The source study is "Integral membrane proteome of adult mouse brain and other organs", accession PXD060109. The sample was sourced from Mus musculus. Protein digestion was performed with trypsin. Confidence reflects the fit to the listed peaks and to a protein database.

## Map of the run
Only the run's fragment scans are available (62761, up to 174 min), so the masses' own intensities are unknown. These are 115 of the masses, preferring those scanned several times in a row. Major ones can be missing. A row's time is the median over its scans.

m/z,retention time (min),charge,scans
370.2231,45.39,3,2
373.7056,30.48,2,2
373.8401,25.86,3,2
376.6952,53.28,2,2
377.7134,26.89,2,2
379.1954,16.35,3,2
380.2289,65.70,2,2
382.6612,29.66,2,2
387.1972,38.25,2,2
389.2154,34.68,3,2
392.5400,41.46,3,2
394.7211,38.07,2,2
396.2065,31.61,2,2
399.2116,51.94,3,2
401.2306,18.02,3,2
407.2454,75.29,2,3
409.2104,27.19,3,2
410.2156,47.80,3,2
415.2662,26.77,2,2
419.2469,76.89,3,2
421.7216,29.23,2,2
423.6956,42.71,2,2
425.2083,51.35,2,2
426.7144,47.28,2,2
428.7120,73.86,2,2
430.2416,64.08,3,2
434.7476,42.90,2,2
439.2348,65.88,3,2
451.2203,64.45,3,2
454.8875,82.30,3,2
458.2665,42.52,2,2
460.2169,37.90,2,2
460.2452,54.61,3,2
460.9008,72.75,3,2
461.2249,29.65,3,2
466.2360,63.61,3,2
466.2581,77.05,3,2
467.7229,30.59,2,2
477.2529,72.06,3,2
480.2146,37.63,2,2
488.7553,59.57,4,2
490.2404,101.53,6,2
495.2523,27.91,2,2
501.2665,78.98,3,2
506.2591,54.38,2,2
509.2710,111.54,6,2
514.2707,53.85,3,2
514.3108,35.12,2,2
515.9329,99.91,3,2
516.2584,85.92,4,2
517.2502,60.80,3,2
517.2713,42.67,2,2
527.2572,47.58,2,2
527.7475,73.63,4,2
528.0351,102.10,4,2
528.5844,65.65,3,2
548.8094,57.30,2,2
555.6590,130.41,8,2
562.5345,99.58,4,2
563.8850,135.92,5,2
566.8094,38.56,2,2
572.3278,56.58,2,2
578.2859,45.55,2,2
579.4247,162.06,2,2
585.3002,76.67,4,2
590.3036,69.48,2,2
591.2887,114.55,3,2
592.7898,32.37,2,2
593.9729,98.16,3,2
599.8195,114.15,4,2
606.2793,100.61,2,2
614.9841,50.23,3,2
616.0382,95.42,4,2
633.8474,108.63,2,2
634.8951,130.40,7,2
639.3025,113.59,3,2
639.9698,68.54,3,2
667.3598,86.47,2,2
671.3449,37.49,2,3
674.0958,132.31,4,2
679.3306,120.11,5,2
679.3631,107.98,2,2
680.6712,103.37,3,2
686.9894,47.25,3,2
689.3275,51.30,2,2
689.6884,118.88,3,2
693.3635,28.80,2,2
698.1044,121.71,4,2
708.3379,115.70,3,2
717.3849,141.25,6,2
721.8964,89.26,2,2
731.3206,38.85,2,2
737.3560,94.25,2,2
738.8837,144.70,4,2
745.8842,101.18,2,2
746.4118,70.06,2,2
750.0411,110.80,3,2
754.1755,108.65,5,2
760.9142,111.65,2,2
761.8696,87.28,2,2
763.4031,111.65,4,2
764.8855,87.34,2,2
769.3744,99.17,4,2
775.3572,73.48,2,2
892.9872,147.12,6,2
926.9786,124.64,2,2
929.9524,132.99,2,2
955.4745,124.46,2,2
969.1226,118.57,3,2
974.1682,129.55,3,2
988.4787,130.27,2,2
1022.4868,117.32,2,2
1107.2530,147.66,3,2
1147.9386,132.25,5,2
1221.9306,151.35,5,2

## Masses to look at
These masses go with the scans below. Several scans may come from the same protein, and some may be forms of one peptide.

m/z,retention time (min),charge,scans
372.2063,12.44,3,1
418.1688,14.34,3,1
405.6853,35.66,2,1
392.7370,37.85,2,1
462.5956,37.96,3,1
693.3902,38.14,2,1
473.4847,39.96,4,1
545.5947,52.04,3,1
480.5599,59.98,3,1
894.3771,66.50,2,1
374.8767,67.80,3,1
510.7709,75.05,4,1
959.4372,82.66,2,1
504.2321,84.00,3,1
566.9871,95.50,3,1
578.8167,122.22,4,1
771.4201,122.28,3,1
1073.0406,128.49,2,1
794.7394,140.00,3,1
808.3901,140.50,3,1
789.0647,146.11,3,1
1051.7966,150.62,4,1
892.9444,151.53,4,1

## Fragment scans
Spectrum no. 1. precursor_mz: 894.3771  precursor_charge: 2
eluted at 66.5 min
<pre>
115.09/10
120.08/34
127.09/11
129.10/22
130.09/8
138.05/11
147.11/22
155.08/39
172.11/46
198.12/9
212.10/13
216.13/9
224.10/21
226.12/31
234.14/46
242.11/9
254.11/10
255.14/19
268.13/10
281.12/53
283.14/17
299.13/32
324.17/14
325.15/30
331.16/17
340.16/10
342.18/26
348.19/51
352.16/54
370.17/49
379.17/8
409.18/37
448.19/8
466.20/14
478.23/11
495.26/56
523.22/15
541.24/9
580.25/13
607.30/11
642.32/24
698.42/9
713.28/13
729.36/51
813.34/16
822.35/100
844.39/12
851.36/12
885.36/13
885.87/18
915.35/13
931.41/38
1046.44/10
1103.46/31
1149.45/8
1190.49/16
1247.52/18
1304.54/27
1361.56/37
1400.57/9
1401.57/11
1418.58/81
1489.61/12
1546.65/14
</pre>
Assignments: y1 +K = 147.11 | y2 +S = 234.14 | y3 +N = 348.19 | y4 +F = 495.26 | y5 +F = 642.32 | y6 +S = 729.36 | y7 +D = 844.39 | y8 +S = 931.41 | y9 +D = 1046.44 | y10 +G = 1103.46 | y11 +S = 1190.49 | y12 +G = 1247.52 | y13 +G = 1304.54 | y14 +G = 1361.56 | y15 +G = 1418.58 | y16 +A = 1489.61 | y17 +G = 1546.65 | y18^2 +P = 822.35 | b3 +SGP = 242.11 | b4 +G = 299.13 | b5 +A = 370.17 | b8 +GGG = 541.24 | y1-H2O = 129.10 | y1-NH3 = 130.09 | y2-H2O = 216.13 | y3-NH3 = 331.16 | y4-NH3 = 478.23 | y15-H2O = 1400.57 | y15-NH3 = 1401.57 | y18-H2O^2 = 813.34 | b3-H2O = 224.10 | b4-H2O = 281.12 | b5-H2O = 352.16 | b6-H2O = 409.18 | b7-H2O = 466.20 | b8-H2O = 523.22 | b9-H2O = 580.25 | a5 = 342.18 | p-H2O^2 = 885.36 | internal-GP-CO = 127.09 | internal-GP = 155.08 | internal-GPG = 212.10 | internal-PGA = 226.12 | internal-GPGA = 283.14 | internal-PGAGG = 340.16 | Imm-F = 120.08 | p-H2O^2+i = 885.87
Candidate: SGPGAGGGGSGDSDSFFNSK
ID confidence: secure, 99%
Also possible: n/a

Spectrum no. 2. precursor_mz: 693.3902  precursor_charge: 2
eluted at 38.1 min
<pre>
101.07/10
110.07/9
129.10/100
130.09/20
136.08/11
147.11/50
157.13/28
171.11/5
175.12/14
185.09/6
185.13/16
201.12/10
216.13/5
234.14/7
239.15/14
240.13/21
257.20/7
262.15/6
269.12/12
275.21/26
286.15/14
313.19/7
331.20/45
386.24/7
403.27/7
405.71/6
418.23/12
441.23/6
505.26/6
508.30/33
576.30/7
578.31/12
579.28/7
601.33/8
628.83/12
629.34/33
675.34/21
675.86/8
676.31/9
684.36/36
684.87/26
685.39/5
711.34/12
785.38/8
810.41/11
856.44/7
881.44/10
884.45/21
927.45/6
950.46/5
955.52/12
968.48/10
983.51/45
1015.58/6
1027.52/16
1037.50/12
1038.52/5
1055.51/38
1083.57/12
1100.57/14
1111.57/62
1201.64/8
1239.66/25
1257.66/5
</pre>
Assignments: y1 +K = 147.11 | y2 +K = 275.21 | y3 +Q = 403.27 | y8 = 1015.58 | y8^2 = 508.30 | y10 +AD = 1201.64 | y10^2 = 601.33 | b2 +AL = 185.13 | b7 = 785.38 | b8 +V = 884.45 | b9 +V = 983.51 | b10 +Q = 1111.57 | b11 +K = 1239.66 | y1-H2O = 129.10 | y1-NH3 = 130.09 | y2-H2O = 257.20 | y3-NH3 = 386.24 | a2 = 157.13 | a9 = 955.52 | p-NH3^2 = 684.87 | Imm-Q = 101.07
Candidate: ALADEREVVQKK
ID confidence: secure, 99%
Also possible: n/a

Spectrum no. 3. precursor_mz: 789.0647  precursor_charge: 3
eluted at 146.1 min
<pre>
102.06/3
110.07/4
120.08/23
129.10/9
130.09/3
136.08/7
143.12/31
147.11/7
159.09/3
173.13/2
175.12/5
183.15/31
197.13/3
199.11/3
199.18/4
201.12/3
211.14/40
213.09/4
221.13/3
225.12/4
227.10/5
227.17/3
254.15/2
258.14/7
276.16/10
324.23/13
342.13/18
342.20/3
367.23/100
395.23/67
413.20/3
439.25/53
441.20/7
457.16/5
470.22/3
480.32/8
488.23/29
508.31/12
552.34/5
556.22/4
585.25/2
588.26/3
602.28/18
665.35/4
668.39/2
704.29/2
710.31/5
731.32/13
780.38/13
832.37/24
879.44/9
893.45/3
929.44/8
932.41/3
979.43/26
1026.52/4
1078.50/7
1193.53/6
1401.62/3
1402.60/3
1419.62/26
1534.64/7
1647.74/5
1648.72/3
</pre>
Assignments: y1 +K = 147.11 | y2 +E = 276.16 | y4 +PD = 488.23 | y5 +N = 602.28 | y6 +E = 731.32 | y7 +T = 832.37 | y8 +F = 979.43 | y9 +V = 1078.50 | y10 +D = 1193.53 | y12 +PE = 1419.62 | y12^2 = 710.31 | y13 +D = 1534.64 | y14 +L = 1647.74 | y16^2 +PL = 929.44 | b2 +[Gln->pyro-Glu]-QL = 225.12 | b4 +GI = 395.23 | b5 +I = 508.31 | y1-H2O = 129.10 | y1-NH3 = 130.09 | y2-H2O = 258.14 | y4-H2O = 470.22 | y5-NH3 = 585.25 | y10-H2O^2 = 588.26 | y12-H2O = 1401.62 | y12-NH3 = 1402.60 | a2 = 197.13 | a3 = 254.15 | a4 = 367.23 | a5 = 480.32 | internal-IP-CO = 183.15 | internal-PE-CO = 199.11 | internal-II-CO = 199.18 | internal-IP = 211.14 | internal-DP = 213.09 | internal-PE = 227.10 | internal-II = 227.17 | internal-IIP = 324.23 | internal-DPE = 342.13 | internal-LLD = 342.20 | internal-PLLD = 439.25 | internal-PEDV = 441.20 | internal-DPED = 457.16 | internal-PLLDPE = 665.35 | Imm-E = 102.06 | Imm-F = 120.08
Candidate: [Gln->pyro-Glu]-QLGIIPLLDPEDVFTENPDEK
ID confidence: secure, 99%
Also possible: n/a

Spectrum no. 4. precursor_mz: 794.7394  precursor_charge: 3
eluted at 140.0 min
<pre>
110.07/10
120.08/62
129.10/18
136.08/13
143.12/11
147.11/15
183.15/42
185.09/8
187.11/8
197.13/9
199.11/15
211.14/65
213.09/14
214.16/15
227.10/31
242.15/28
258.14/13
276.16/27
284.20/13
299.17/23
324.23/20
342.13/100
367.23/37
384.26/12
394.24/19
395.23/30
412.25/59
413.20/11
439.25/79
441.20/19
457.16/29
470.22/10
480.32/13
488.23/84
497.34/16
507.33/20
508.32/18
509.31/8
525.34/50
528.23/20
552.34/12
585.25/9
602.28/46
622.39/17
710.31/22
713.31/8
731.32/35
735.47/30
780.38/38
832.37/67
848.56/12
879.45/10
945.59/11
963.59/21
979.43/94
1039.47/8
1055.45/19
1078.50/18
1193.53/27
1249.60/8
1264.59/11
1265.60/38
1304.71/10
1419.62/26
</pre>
Compared with scan 3, this peptide measures about 17.02 Da heavier. The peaks in common include scan 3's y5, y6, y7, y8, y9, y10, y12 and y12^2. Shifted by that mass: scan 3's b2 to 242.15, b4 to 412.25, b5 to 525.34.
Assignments: y1 +K = 147.11 | y2 +E = 276.16 | y4 +PD = 488.23 | y5 +N = 602.28 | y6 +E = 731.32 | y7 +T = 832.37 | y8 +F = 979.43 | y9 +V = 1078.50 | y10 +D = 1193.53 | y12 +PE = 1419.62 | y12^2 = 710.31 | b2 +QL = 242.15 | b3 +G = 299.17 | b4 +I = 412.25 | b5 +I = 525.34 | b6 +P = 622.39 | b7 +L = 735.47 | b8 +L = 848.56 | b9 +D = 963.59 | b12 +PED = 1304.71 | y1-H2O = 129.10 | y2-H2O = 258.14 | y4-H2O = 470.22 | y5-NH3 = 585.25 | y6-H2O = 713.31 | b4-H2O = 394.24 | b4-NH3 = 395.23 | b5-H2O = 507.33 | b5-NH3 = 508.32 | a2 = 214.16 | a4 = 384.26 | a5 = 497.34 | internal-IP-CO = 183.15 | internal-DP-CO = 185.09 | internal-PE-CO = 199.11 | internal-IP = 211.14 | internal-DP = 213.09 | internal-PE = 227.10 | internal-LGI = 284.20 | internal-IIP = 324.23 | internal-DPE = 342.13 | internal-PLLD = 439.25 | internal-PEDV = 441.20 | internal-DPED = 457.16 | Imm-F = 120.08
Candidate: QLGIIPLLDPEDVFTENPDEK
ID confidence: secure, 99%
Also possible: n/a

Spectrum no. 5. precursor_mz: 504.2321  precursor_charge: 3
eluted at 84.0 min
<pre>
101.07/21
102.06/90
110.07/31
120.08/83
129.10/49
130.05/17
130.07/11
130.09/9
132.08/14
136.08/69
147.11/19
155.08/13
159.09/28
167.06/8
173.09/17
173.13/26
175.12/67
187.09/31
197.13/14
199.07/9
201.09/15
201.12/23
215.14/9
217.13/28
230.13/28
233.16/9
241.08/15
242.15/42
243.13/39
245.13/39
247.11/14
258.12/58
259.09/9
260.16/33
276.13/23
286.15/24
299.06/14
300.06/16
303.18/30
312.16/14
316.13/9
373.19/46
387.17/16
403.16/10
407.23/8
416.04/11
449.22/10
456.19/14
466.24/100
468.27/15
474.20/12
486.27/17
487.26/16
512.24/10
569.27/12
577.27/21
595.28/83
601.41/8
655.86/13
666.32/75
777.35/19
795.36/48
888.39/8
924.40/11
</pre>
Assignments: y1 +R = 175.12 | y2 +Q = 303.18 | y3 +Y = 466.24 | y4 +E = 595.28 | y5 +A = 666.32 | y6 +E = 795.36 | y7 +E = 924.40 | b2 +AW = 258.12 | b3 +E = 387.17 | b4 +S = 474.20 | y2-NH3 = 286.15 | y3-NH3 = 449.22 | y4-H2O = 577.27 | y6-H2O = 777.35 | b4-H2O = 456.19 | b5-H2O = 569.27 | a2 = 230.13 | internal-EA-CO = 173.09 | internal-SL-CO = 173.13 | internal-EA = 201.09 | internal-SL = 201.12 | internal-LE-CO = 215.14 | internal-EE-H2O = 241.08 | internal-LE = 243.13 | internal-EE = 259.09 | internal-WE = 316.13 | internal-WES = 403.16 | Imm-Q = 101.07 | Imm-E = 102.06 | Imm-Y = 136.08 | Imm-W = 159.09
Candidate: AWESLEEAEYQR
ID confidence: secure, 99%
Also possible: n/a

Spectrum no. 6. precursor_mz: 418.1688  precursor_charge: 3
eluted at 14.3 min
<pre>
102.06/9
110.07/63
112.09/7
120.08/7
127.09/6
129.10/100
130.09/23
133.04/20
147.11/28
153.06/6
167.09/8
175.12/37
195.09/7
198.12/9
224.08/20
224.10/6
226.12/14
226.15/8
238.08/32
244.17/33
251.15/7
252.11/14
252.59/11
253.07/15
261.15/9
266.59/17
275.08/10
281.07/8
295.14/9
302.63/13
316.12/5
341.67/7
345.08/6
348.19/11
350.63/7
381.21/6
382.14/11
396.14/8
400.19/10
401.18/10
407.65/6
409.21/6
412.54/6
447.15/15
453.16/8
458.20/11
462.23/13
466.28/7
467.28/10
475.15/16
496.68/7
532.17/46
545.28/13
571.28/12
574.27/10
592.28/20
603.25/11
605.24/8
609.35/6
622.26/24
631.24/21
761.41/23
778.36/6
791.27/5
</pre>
Assignments: y1 +K = 147.11 | y2 +N = 261.15 | y3 +S = 348.19 | y4 +N = 462.23 | y5 +C[Carbamidomethyl] = 622.26 | y7 +GV = 778.36 | b2 +C[Pyro-carbamidomethyl]H = 281.07 | b4 +GH = 475.15 | b4^2 = 238.08 | b5 +G = 532.17 | b5^2 = 266.59 | b6 +V = 631.24 | b6^2 = 316.12 | b7 +C[Carbamidomethyl] = 791.27 | b7^2 = 396.14 | b8^2 +N = 453.16 | b9^2 +S = 496.68 | y1-H2O = 129.10 | y1-NH3 = 130.09 | y5-NH3 = 605.24 | y5-H2O^2 = 302.63 | a2 = 253.07 | a4 = 447.15 | a6 = 603.25 | internal-HG-CO = 167.09 | internal-HG = 195.09 | internal-GHG = 252.11 | internal-C[Carbamidomethyl]N = 275.08 | Imm-H = 110.07 | Imm-C(cam) = 133.04
Candidate: C[Pyro-carbamidomethyl]HGHGVC[Carbamidomethyl]NSNK
ID confidence: favoured, 75%
Also possible: n/a

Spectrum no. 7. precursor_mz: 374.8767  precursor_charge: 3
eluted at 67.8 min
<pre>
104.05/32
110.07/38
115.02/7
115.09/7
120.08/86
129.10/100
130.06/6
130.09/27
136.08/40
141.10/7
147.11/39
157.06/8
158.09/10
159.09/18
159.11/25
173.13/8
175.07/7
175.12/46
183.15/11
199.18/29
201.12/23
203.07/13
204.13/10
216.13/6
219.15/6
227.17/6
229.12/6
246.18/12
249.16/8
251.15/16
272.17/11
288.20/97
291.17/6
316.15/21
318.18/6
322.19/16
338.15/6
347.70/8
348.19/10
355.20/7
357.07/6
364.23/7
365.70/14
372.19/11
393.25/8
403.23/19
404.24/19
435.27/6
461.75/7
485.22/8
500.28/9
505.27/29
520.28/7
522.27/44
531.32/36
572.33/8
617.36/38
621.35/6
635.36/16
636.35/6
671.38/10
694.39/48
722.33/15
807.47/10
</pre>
Assignments: y1 +R = 175.12 | y2 +L = 288.20 | y3 +D = 403.23 | y4 +K = 531.32 | y5 +Y = 694.39 | y5^2 = 347.70 | y6 +L = 807.47 | y6^2 = 404.24 | y7^2 +D = 461.75 | y8^2 +S = 505.27 | b2 +IS = 201.12 | b3 +D = 316.15 | y1-NH3 = 158.09 | a2 = 173.13 | internal-DLYK = 520.28 | Imm-Y = 136.08
Candidate: ISDLYKDLR
ID confidence: secure, 99%
Also possible: n/a

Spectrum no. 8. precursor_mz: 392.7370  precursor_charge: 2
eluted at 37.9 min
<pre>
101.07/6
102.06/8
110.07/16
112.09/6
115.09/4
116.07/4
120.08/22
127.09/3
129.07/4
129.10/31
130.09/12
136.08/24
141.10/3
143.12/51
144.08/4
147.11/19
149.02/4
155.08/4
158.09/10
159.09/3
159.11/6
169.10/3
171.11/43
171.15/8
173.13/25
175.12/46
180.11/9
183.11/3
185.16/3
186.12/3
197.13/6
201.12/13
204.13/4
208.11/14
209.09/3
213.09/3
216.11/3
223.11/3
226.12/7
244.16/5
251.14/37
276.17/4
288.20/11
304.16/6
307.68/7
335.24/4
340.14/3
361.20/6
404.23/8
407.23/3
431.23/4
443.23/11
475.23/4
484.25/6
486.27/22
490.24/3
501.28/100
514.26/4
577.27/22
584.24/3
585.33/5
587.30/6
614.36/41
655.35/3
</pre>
Assignments: y1 +R = 175.12 | y2 +T = 276.17 | y3 +Q = 404.23 | y4 +P = 501.28 | y4^2 = 251.14 | y5 +L = 614.36 | y5^2 = 307.68 | b2 +AV = 171.11 | y1-NH3 = 158.09 | y4-NH3 = 484.25 | a2 = 143.12 | internal-PQ = 226.12 | Imm-Q = 101.07 | Imm-R-NH3 = 112.09
Candidate: AVLPQTR
ID confidence: favoured, 80%
Also possible: n/a

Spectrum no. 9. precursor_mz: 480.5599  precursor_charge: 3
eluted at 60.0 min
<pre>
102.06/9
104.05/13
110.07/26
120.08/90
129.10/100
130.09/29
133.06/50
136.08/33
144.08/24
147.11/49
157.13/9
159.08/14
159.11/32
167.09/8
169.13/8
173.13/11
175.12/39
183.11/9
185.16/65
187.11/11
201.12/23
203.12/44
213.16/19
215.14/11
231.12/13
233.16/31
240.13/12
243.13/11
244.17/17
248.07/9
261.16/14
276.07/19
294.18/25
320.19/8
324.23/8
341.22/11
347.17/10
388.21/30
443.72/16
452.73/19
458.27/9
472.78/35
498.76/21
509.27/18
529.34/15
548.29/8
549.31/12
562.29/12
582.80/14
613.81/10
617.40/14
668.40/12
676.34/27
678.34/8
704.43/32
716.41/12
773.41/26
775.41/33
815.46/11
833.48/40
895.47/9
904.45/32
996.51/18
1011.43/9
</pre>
Assignments: y1 +R = 175.12 | y3 +GD = 347.17 | y5 +SK = 562.29 | y6 +N = 676.34 | y7 +V = 775.41 | y7^2 = 388.21 | y8 +E = 904.45 | y8^2 = 452.73 | y9^2 +I = 509.27 | y10^2 +F = 582.80 | b2 +DC[Carbamidomethyl] = 276.07 | y8-H2O^2 = 443.72 | a2 = 248.07 | Imm-E = 102.06 | Imm-F = 120.08
Candidate: DC[Carbamidomethyl]FIEVNSKGDR
ID confidence: secure, 99%
Also possible: n/a
Probable co-eluting peptide: KESPLLFK (2+, m/z 481.29): y1 = 147.11 | y2 = 294.18 | y5 = 617.40 | b6 = 668.40 | y6 = 704.43 | b7 = 815.46 | y7 = 833.48

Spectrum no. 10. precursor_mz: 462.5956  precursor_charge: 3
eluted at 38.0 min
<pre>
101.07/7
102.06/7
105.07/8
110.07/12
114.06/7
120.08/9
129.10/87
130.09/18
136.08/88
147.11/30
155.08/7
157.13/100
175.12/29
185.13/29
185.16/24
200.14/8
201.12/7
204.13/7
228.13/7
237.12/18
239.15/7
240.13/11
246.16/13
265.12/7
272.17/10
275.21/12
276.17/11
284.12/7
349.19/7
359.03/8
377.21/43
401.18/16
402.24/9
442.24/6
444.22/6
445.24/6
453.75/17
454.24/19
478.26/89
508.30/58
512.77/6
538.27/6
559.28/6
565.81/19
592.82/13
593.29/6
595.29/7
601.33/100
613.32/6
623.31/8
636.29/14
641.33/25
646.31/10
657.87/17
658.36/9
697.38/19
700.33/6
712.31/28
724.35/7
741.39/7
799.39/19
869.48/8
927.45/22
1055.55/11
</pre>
Same neutral mass as scan 2, in a different charge state and at about the same time. The peaks in common include that scan's b2, y1, y2, y8^2 and y10^2.
Assignments: y1 +K = 147.11 | y2 +K = 275.21 | y8^2 = 508.30 | y9^2 +D = 565.81 | y10^2 +A = 601.33 | y11^2 +L = 657.87 | b2 +AL = 185.13 | y1-H2O = 129.10 | y1-NH3 = 130.09 | y10-NH3^2 = 592.82 | a2 = 157.13 | internal-DER = 401.18 | Imm-Q = 101.07 | Imm-E = 102.06
Candidate: ALADEREVVQKK
ID confidence: secure, 99%
Also possible: n/a

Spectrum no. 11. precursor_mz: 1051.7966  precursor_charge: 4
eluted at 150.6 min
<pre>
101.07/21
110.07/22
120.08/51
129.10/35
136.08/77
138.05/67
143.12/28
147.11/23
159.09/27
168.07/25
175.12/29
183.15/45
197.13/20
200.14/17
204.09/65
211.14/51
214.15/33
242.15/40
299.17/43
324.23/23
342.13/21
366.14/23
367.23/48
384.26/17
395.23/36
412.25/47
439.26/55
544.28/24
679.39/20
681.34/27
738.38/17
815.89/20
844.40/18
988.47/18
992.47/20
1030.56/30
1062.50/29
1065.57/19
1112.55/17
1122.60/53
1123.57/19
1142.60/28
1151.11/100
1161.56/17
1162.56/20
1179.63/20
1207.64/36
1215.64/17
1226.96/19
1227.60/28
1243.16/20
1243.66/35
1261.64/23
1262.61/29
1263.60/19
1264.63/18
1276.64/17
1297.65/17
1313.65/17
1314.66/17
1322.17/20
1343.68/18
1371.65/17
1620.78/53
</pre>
Assignments: y1 +K = 147.11 | y4 +YFS = 544.28 | y5 +H = 681.34 | y6 +Y = 844.40 | y8 +AF = 1062.50 | y9 +V = 1161.56 | b2 +QL = 242.15 | b3 +G = 299.17 | b4 +I = 412.25 | y1-H2O = 129.10 | y13-NH3 = 1620.78 | b4-NH3 = 395.23 | a1 = 101.07 | a2 = 214.15 | a4 = 384.26 | internal-IIP = 324.23 | internal-DPE = 342.13 | internal-PLLD = 439.26 | Imm-H = 110.07 | Imm-F = 120.08 | Imm-Y = 136.08 | y9+i = 1162.56
Candidate: QLGIIPLLDPEDVFTENPDEKSIITYVVAFYHYFSK via the M+3 peak
ID confidence: probable, 85%
Also possible: n/a

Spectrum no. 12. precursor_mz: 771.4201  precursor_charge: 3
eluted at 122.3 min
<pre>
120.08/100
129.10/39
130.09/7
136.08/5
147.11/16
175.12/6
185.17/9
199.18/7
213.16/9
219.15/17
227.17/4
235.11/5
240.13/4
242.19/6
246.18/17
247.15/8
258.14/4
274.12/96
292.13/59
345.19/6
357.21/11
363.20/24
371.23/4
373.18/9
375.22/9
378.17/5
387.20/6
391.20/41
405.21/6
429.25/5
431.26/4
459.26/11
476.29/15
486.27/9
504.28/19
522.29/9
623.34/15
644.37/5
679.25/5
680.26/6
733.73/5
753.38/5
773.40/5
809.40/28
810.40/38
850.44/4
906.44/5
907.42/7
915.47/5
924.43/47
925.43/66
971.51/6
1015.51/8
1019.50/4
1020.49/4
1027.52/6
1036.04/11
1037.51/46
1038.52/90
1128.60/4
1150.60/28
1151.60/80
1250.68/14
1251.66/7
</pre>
Assignments: y1 +R = 175.12 | y5 = 644.37 | y6 +E = 773.40 | y8 +NQ = 1015.51 | y9 +L = 1128.60 | y14^2 = 850.44 | y16^2 +LE = 971.51 | y17^2 +E = 1036.04 | b2 +IK = 242.19 | b3 +E = 371.23 | y17-NH3^2 = 1027.52
Candidate: IKELENEVTKLNQELENLR
ID confidence: probable, 90%
Also possible: n/a
Probable co-eluting peptide: GSFVLLDGETFEVK (2+, m/z 770.90): y1 = 147.11 | y2 = 246.18 | b3 = 292.13 | y3 = 375.22 | b4 = 391.20 | b5 = 504.28 | y4 = 522.29 | y5 = 623.34 | y7 = 809.40 | y8 = 924.43 | b10 = 1019.50 | y9 = 1037.51

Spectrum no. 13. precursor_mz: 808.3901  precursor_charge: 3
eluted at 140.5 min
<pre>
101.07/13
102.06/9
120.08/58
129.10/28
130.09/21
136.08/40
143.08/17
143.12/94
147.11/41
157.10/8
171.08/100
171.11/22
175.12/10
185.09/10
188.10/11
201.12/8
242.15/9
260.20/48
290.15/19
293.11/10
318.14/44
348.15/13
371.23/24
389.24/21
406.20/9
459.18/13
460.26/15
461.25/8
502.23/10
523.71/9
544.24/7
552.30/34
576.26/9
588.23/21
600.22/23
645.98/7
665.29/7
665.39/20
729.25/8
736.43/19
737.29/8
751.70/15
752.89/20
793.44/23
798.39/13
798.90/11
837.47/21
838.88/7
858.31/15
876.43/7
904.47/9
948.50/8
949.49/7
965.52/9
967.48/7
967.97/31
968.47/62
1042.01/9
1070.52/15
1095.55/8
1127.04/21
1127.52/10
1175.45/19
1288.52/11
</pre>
Assignments: none
Candidate: no peptide assigned

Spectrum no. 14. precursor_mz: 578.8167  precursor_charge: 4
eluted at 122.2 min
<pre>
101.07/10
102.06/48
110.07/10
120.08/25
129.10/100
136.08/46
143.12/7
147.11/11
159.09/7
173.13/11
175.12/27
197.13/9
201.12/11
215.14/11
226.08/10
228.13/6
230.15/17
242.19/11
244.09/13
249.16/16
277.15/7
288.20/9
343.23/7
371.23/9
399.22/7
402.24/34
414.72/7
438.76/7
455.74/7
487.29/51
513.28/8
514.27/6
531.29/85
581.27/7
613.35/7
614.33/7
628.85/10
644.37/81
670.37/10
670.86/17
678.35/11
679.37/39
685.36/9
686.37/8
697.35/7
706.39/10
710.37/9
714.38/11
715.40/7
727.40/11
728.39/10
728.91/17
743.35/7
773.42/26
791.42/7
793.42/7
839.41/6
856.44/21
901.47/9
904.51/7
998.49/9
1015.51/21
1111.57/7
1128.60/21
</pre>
Same neutral mass as scan 12, in a different charge state and at about the same time. Recurring here: scan 12's b2, b3, y1, y5, y6, y8 and y9.
Assignments: y1 +R = 175.12 | y2 +L = 288.20 | y3 +N = 402.24 | y4 +E = 531.29 | y5 +L = 644.37 | y6 +E = 773.42 | y7 +Q = 901.47 | y8 +N = 1015.51 | y9 +L = 1128.60 | y10^2 +K = 628.85 | y11^2 +T = 679.37 | y12^2 +V = 728.91 | y13^2 +E = 793.42 | b2 +IK = 242.19 | b3 +E = 371.23 | b5 +LE = 613.35 | b6 +N = 727.40 | b7 +E = 856.44 | b12^2 = 706.39 | y4-H2O = 513.28 | y8-NH3 = 998.49 | y9-NH3 = 1111.57 | y11-H2O^2 = 670.37 | y11-NH3^2 = 670.86 | b6-NH3 = 710.37 | b7-NH3 = 839.41 | a3 = 343.23 | internal-VT-CO = 173.13 | internal-VT = 201.12 | internal-EN-H2O = 226.08 | internal-LN = 228.13 | internal-TK = 230.15 | internal-EN = 244.09 | Imm-Q = 101.07 | Imm-E = 102.06
Candidate: IKELENEVTKLNQELENLR
ID confidence: secure, 99%
Also possible: n/a

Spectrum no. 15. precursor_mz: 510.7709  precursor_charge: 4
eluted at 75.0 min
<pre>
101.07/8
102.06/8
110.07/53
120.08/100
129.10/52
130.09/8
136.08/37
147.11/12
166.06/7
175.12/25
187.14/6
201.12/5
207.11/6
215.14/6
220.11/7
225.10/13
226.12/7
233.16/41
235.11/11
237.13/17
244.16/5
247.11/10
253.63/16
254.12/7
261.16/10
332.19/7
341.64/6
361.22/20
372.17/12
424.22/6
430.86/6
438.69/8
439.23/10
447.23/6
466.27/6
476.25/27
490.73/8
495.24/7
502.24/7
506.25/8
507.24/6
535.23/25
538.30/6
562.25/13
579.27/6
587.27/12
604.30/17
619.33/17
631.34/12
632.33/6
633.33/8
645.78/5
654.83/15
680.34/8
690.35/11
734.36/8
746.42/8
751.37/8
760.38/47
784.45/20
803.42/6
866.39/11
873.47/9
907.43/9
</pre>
Assignments: y1 +R = 175.12 | y4 +SNA = 447.23 | y5 +D = 562.25 | y6 +K = 690.35 | y8^2 +KL = 466.27 | y11^2 +DFD = 654.83 | b4 = 506.25 | b4^2 = 253.63 | b5 +L = 619.33 | b5^3 = 207.11 | b7^2 +ID = 424.22 | Imm-H = 110.07 | Imm-F = 120.08
Candidate: HRPDLIDFDKLKDSNAR
ID confidence: secure, 99%
Also possible: n/a

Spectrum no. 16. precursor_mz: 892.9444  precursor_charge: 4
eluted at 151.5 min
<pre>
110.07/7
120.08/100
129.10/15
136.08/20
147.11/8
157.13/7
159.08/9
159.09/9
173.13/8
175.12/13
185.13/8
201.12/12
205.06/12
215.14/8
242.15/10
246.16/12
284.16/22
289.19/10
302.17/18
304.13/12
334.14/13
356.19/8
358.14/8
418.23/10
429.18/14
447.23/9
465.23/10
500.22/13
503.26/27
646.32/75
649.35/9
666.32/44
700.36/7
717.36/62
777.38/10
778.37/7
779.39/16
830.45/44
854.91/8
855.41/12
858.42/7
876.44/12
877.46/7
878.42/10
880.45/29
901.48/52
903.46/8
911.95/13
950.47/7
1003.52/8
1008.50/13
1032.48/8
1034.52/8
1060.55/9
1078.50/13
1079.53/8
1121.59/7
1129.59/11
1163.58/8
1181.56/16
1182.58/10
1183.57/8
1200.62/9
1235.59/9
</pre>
Assignments: y1 +R = 175.12 | y2 +A = 246.16 | y5 +GAE = 503.26 | y6 +Y = 666.32 | y7 +I = 779.39 | y8 +T = 880.45 | y9 +Q = 1008.50 | y10 +L = 1121.59 | b2 +GM[Oxidation] = 205.06 | b3 +V = 304.13 | b9 = 1032.48 | y16-H2O^2 = 903.46 | internal-LQN = 356.19 | Imm-Y = 136.08 | Imm-W = 159.09
Candidate: GM[Oxidation]VWNTDLVETLELQNLMLC[Carbamidomethyl]ALQTIYGAEAR
ID confidence: probable, 90%
Also possible: n/a

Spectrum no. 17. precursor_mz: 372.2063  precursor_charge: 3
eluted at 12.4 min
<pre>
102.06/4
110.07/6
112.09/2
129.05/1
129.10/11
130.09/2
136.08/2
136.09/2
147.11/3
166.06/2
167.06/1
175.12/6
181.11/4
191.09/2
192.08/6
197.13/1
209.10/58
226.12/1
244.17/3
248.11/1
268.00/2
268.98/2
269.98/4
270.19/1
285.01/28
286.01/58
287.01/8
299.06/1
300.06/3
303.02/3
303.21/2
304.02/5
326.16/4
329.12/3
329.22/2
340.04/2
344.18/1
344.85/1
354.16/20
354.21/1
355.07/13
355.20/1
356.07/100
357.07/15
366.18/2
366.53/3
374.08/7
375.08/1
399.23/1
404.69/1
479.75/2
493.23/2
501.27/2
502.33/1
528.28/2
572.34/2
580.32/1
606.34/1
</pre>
Assignments: y1 +R = 175.12 | y7^2 = 479.75 | b2 +RL = 270.19 | b3 +E = 399.23 | b4 +E = 528.28 | p-NH3^3 = 366.53 | Imm-E = 102.06 | Imm-R-NH3 = 112.09
Candidate: RLEEQQRR
ID confidence: favoured, 80%
Also possible: n/a

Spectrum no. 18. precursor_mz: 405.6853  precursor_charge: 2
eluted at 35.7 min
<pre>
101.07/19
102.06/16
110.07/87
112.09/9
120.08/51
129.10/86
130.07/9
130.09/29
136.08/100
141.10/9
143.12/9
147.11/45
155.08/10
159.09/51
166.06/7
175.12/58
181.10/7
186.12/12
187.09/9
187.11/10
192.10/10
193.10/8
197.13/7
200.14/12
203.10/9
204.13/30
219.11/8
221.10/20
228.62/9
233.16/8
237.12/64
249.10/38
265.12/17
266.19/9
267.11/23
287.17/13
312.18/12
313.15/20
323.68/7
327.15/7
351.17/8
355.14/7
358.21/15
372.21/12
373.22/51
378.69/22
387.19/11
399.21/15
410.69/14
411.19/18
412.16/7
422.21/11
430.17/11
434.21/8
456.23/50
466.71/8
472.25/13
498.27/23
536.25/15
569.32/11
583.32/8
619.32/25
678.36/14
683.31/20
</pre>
Assignments: y1 +R = 175.12 | y2 +H = 312.18 | y3 +S = 399.21 | y4 +G = 456.23 | y4^2 = 228.62 | b3 +[Gln->pyro-Glu]-QGW = 355.14 | b4 +G = 412.16 | y5-NH3^2 = 313.15 | a3 = 327.15 | Imm-Q = 101.07 | Imm-H = 110.07 | Imm-R-NH3 = 112.09 | Imm-W = 159.09
Candidate: [Gln->pyro-Glu]-QGWGSHR
ID confidence: secure, 98%
Also possible: n/a

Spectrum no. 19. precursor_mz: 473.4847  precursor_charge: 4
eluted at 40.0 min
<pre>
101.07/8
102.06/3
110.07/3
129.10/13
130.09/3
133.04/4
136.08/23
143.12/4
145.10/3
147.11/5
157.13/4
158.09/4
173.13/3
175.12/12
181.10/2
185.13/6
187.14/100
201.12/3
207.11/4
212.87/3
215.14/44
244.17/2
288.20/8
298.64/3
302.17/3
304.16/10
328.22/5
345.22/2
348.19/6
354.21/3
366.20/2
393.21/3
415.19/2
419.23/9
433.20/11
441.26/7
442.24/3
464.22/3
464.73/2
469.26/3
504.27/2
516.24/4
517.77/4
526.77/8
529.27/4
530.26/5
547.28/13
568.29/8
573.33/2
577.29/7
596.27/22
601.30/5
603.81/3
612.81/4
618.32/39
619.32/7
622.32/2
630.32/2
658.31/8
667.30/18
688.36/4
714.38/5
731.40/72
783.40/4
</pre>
Assignments: y1 +R = 175.12 | y2 +E = 304.16 | y3 +E = 433.20 | y4 +Y = 596.27 | y4^2 = 298.64 | y5 +A = 667.30 | b2^2 +KK = 129.10 | b6^2 = 354.21 | b8^2 +ET = 469.26 | b9^2 +D = 526.77 | b10^2 +T = 577.29 | b11^2 +A = 612.81 | y1-NH3 = 158.09 | y3-H2O = 415.19 | b9-H2O^2 = 517.77 | b10-H2O^2 = 568.29 | b11-H2O^2 = 603.81 | Imm-E = 102.06 | Imm-H = 110.07 | Imm-Y = 136.08
Candidate: KKHEAIETDTAAYEER
ID confidence: secure, 99%
Also possible: n/a
Probable co-eluting peptide: TLLAQANSK (2+, m/z 473.27): y1 = 147.11 | b2 = 215.14 | b3 = 328.22 | y3 = 348.19 | y4 = 419.23 | y5 = 547.28 | y6 = 618.32 | y7 = 731.40

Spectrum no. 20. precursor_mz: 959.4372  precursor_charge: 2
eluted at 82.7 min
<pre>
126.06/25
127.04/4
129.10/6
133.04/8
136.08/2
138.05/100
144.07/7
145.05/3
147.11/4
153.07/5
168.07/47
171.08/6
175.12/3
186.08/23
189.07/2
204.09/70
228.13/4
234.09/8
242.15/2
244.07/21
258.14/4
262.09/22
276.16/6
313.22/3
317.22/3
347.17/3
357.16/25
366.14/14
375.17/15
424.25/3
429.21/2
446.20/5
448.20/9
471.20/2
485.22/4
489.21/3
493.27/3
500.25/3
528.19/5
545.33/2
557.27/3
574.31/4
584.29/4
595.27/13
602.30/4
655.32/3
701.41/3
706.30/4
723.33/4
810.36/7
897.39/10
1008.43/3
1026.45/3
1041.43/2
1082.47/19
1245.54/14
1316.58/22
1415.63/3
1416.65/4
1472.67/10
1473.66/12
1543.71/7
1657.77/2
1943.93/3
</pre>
Assignments: y1 +K = 147.11 | y2 +E = 276.16 | y4 +GD = 448.20 | y5 +F = 595.27 | y6 +Q = 723.33 | y7 +S = 810.36 | y8 +S = 897.39 | y10 +GQ = 1082.47 | y11 +Y = 1245.54 | y12 +A = 1316.58 | y13 +V = 1415.63 | y14 +G = 1472.67 | y15 +A = 1543.71 | b2 +C[Carbamidomethyl]T = 262.09 | b3 +I = 375.17 | b4 +A = 446.20 | b6 +GV = 602.30 | y1-H2O = 129.10 | y2-H2O = 258.14 | y6-NH3 = 706.30 | y9-NH3 = 1008.43 | b2-H2O = 244.07 | b3-H2O = 357.16 | b5-H2O = 485.22 | b6-H2O = 584.29 | b7-H2O = 655.32 | a1 = 133.04 | a2 = 234.09 | a3 = 347.17 | internal-AGV = 228.13 | internal-IAG = 242.15 | Imm-Y = 136.08 | y14+i = 1473.66
Candidate: C[Carbamidomethyl]TIAGVAYGQSSQFGDEK
ID confidence: secure, 99%
Also possible: n/a

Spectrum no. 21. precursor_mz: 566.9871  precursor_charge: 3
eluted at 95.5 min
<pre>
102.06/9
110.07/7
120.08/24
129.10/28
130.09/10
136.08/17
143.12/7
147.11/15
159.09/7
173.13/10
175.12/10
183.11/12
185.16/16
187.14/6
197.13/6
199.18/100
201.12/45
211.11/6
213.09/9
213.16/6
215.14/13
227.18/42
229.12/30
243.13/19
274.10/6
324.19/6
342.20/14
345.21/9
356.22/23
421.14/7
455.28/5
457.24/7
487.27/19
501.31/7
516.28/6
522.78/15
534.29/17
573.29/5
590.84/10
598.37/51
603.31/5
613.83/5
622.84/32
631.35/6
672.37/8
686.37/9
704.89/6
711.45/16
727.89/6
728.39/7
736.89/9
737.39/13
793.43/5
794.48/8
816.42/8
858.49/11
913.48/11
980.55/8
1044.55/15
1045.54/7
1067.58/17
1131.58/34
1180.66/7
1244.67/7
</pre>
Assignments: y1 +K = 147.11 | y3 +PT = 345.21 | y4 +R = 501.31 | y5 +P = 598.37 | y6 +L = 711.45 | y7 +M[Oxidation] = 858.49 | y9 +GE = 1044.55 | y9^2 = 522.78 | y10 +S = 1131.58 | y11 +L = 1244.67 | y11^2 = 622.84 | y12^2 +V = 672.37 | y13^2 +E = 736.89 | y14^2 +L = 793.43 | b2 +LL = 227.18 | b3 +E = 356.22 | b4 +V = 455.28 | y1-H2O = 129.10 | y1-NH3 = 130.09 | y7-CH4SO = 794.48 | y9-CH4SO = 980.55 | y10-CH4SO = 1067.58 | y11-CH4SO = 1180.66 | y11-CH4SO^2 = 590.84 | y11-H2O^2 = 613.83 | y13-CH4SO^2 = 704.89 | y13-H2O^2 = 727.89 | a2 = 199.18 | internal-LS-CO = 173.13 | internal-LS-H2O = 183.11 | internal-VL-CO = 185.16 | internal-LS = 201.12 | internal-EV-H2O = 211.11 | internal-VL = 213.16 | internal-LE-CO = 215.14 | internal-EV = 229.12 | internal-LE = 243.13 | internal-SGE = 274.10 | internal-LEV-H2O = 324.19 | internal-LEV = 342.20 | internal-SGEM[Oxidation] = 421.14 | Imm-E = 102.06 | y13-H2O^2+i = 728.39 | y13^2+i = 737.39
Candidate: LLEVLSGEM[Oxidation]LPRPTK
ID confidence: secure, 99%
Also possible: n/a

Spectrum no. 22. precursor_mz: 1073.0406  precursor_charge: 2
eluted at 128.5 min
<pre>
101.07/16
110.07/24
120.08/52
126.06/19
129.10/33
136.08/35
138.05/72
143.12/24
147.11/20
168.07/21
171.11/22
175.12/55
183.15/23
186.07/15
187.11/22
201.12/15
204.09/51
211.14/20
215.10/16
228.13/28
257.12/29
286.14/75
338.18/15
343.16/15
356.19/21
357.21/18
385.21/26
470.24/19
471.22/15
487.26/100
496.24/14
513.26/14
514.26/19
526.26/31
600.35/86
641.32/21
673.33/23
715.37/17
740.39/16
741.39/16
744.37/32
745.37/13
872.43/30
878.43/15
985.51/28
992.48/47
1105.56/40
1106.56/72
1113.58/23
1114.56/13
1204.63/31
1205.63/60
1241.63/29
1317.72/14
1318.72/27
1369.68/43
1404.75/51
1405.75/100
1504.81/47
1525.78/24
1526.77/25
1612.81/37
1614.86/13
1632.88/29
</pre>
Assignments: y1 +R = 175.12 | y2 +Y = 338.18 | y4 +ST = 526.26 | y5 +F = 673.33 | y6 +A = 744.37 | y7 +Q = 872.43 | y8 +L = 985.51 | y9 +Q = 1113.58 | y10 +Q = 1241.63 | y11 +Q = 1369.68 | y13 +GV = 1525.78 | y14 +S = 1612.81 | internal-VQQ = 356.19 | internal-LSGV = 357.21 | Imm-Q = 101.07 | Imm-F = 120.08 | Imm-Y = 136.08
Candidate: FANSLSGVQQQLQAFSTYR
ID confidence: secure, 99%
Also possible: n/a

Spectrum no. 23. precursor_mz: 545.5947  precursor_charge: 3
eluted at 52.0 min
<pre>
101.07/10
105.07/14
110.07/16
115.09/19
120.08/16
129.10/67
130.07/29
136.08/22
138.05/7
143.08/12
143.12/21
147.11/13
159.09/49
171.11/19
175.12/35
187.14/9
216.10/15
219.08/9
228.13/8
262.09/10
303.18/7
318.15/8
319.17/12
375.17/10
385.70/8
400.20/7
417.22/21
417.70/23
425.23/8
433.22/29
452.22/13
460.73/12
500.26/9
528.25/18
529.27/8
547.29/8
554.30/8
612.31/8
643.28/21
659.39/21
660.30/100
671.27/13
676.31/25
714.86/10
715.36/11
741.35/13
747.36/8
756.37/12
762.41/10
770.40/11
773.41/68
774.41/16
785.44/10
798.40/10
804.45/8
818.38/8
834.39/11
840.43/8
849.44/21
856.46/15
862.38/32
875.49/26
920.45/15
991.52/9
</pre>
Assignments: y1 +R = 175.12 | y2 +Q = 303.18 | y3 +N = 417.22 | y5 +NE = 660.30 | b2 +AA = 143.08 | b6 = 676.31 | b7 +W = 862.38 | y3-NH3 = 400.20 | y4-H2O = 528.25 | y5-NH3 = 643.28 | y6-NH3 = 756.37 | b6-CH4SO = 612.31 | a2 = 115.09 | a7 = 834.39 | Imm-Q = 101.07 | Imm-W = 159.09
Candidate: AAM[Oxidation]RETWLNENQR
ID confidence: secure, 99%
Also possible: n/a
Probable co-eluting peptide: VAM[Oxidation]NILNSGR (2+, m/z 545.79): b2 = 171.11 | b3 = 318.15 | y3 = 319.17 | y4 = 433.22 | y6 = 659.39 | y8 = 920.45

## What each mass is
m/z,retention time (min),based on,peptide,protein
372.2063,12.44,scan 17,RLEEQQRR (uncertain),"Tnik (or a close relative), if the peptide is right"
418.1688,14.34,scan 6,C[Pyro-carbamidomethyl]HGHGVC[Carbamidomethyl]NSNK (uncertain),"Adam9, if the peptide is right"
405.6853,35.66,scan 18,[Gln->pyro-Glu]-QGWGSHR,Bst2
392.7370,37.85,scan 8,AVLPQTR (uncertain),"Adam9, if the peptide is right"
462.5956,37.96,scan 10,ALADEREVVQKK,Sptb
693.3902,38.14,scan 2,ALADEREVVQKK,Sptb
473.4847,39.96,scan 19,KKHEAIETDTAAYEER,Sptb
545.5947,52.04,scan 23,AAM[Oxidation]RETWLNENQR,Sptb
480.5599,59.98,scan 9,DC[Carbamidomethyl]FIEVNSKGDR,Adam9
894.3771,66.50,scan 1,SGPGAGGGGSGDSDSFFNSK,Efnb1
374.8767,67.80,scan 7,ISDLYKDLR,Sptb
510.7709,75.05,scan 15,HRPDLIDFDKLKDSNAR,Sptb
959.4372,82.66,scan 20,C[Carbamidomethyl]TIAGVAYGQSSQFGDEK,Atp8a1 (or a close relative)
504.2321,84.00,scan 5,AWESLEEAEYQR,Sptb
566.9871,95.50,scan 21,LLEVLSGEM[Oxidation]LPRPTK,Sptb
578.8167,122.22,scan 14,IKELENEVTKLNQELENLR,Bst2
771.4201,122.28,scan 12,IKELENEVTKLNQELENLR,Bst2
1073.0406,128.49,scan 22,FANSLSGVQQQLQAFSTYR,Sptb
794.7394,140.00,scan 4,QLGIIPLLDPEDVFTENPDEK,Sptb
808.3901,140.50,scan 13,unknown,-
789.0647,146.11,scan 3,[Gln->pyro-Glu]-QLGIIPLLDPEDVFTENPDEK,Sptb
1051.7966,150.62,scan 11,QLGIIPLLDPEDVFTENPDEKSIITYVVAFYHYFSK via the M+3 peak,Sptb
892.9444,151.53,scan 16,GM[Oxidation]VWNTDLVETLELQNLMLC[Carbamidomethyl]ALQTIYGAEAR,Sdha

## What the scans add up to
- Scans 2, 3, 4, 5, 7, 10, 11, 15, 19, 21, 22 and 23: 10 peptides of Spectrin beta chain, erythrocytic (Sptb, P15508). These scans cover residues 47-58, 75-83, 91-105, 215-231, 244-279, 330-348, 395-406, 423-435 and 454-469 of its 2128 residues.
- Scans 12, 14 and 18: 2 peptides of Bone marrow stromal antigen 2 (Bst2, Q8R2Q8). These scans cover residues 20-26 and 121-139 of its 172 residues.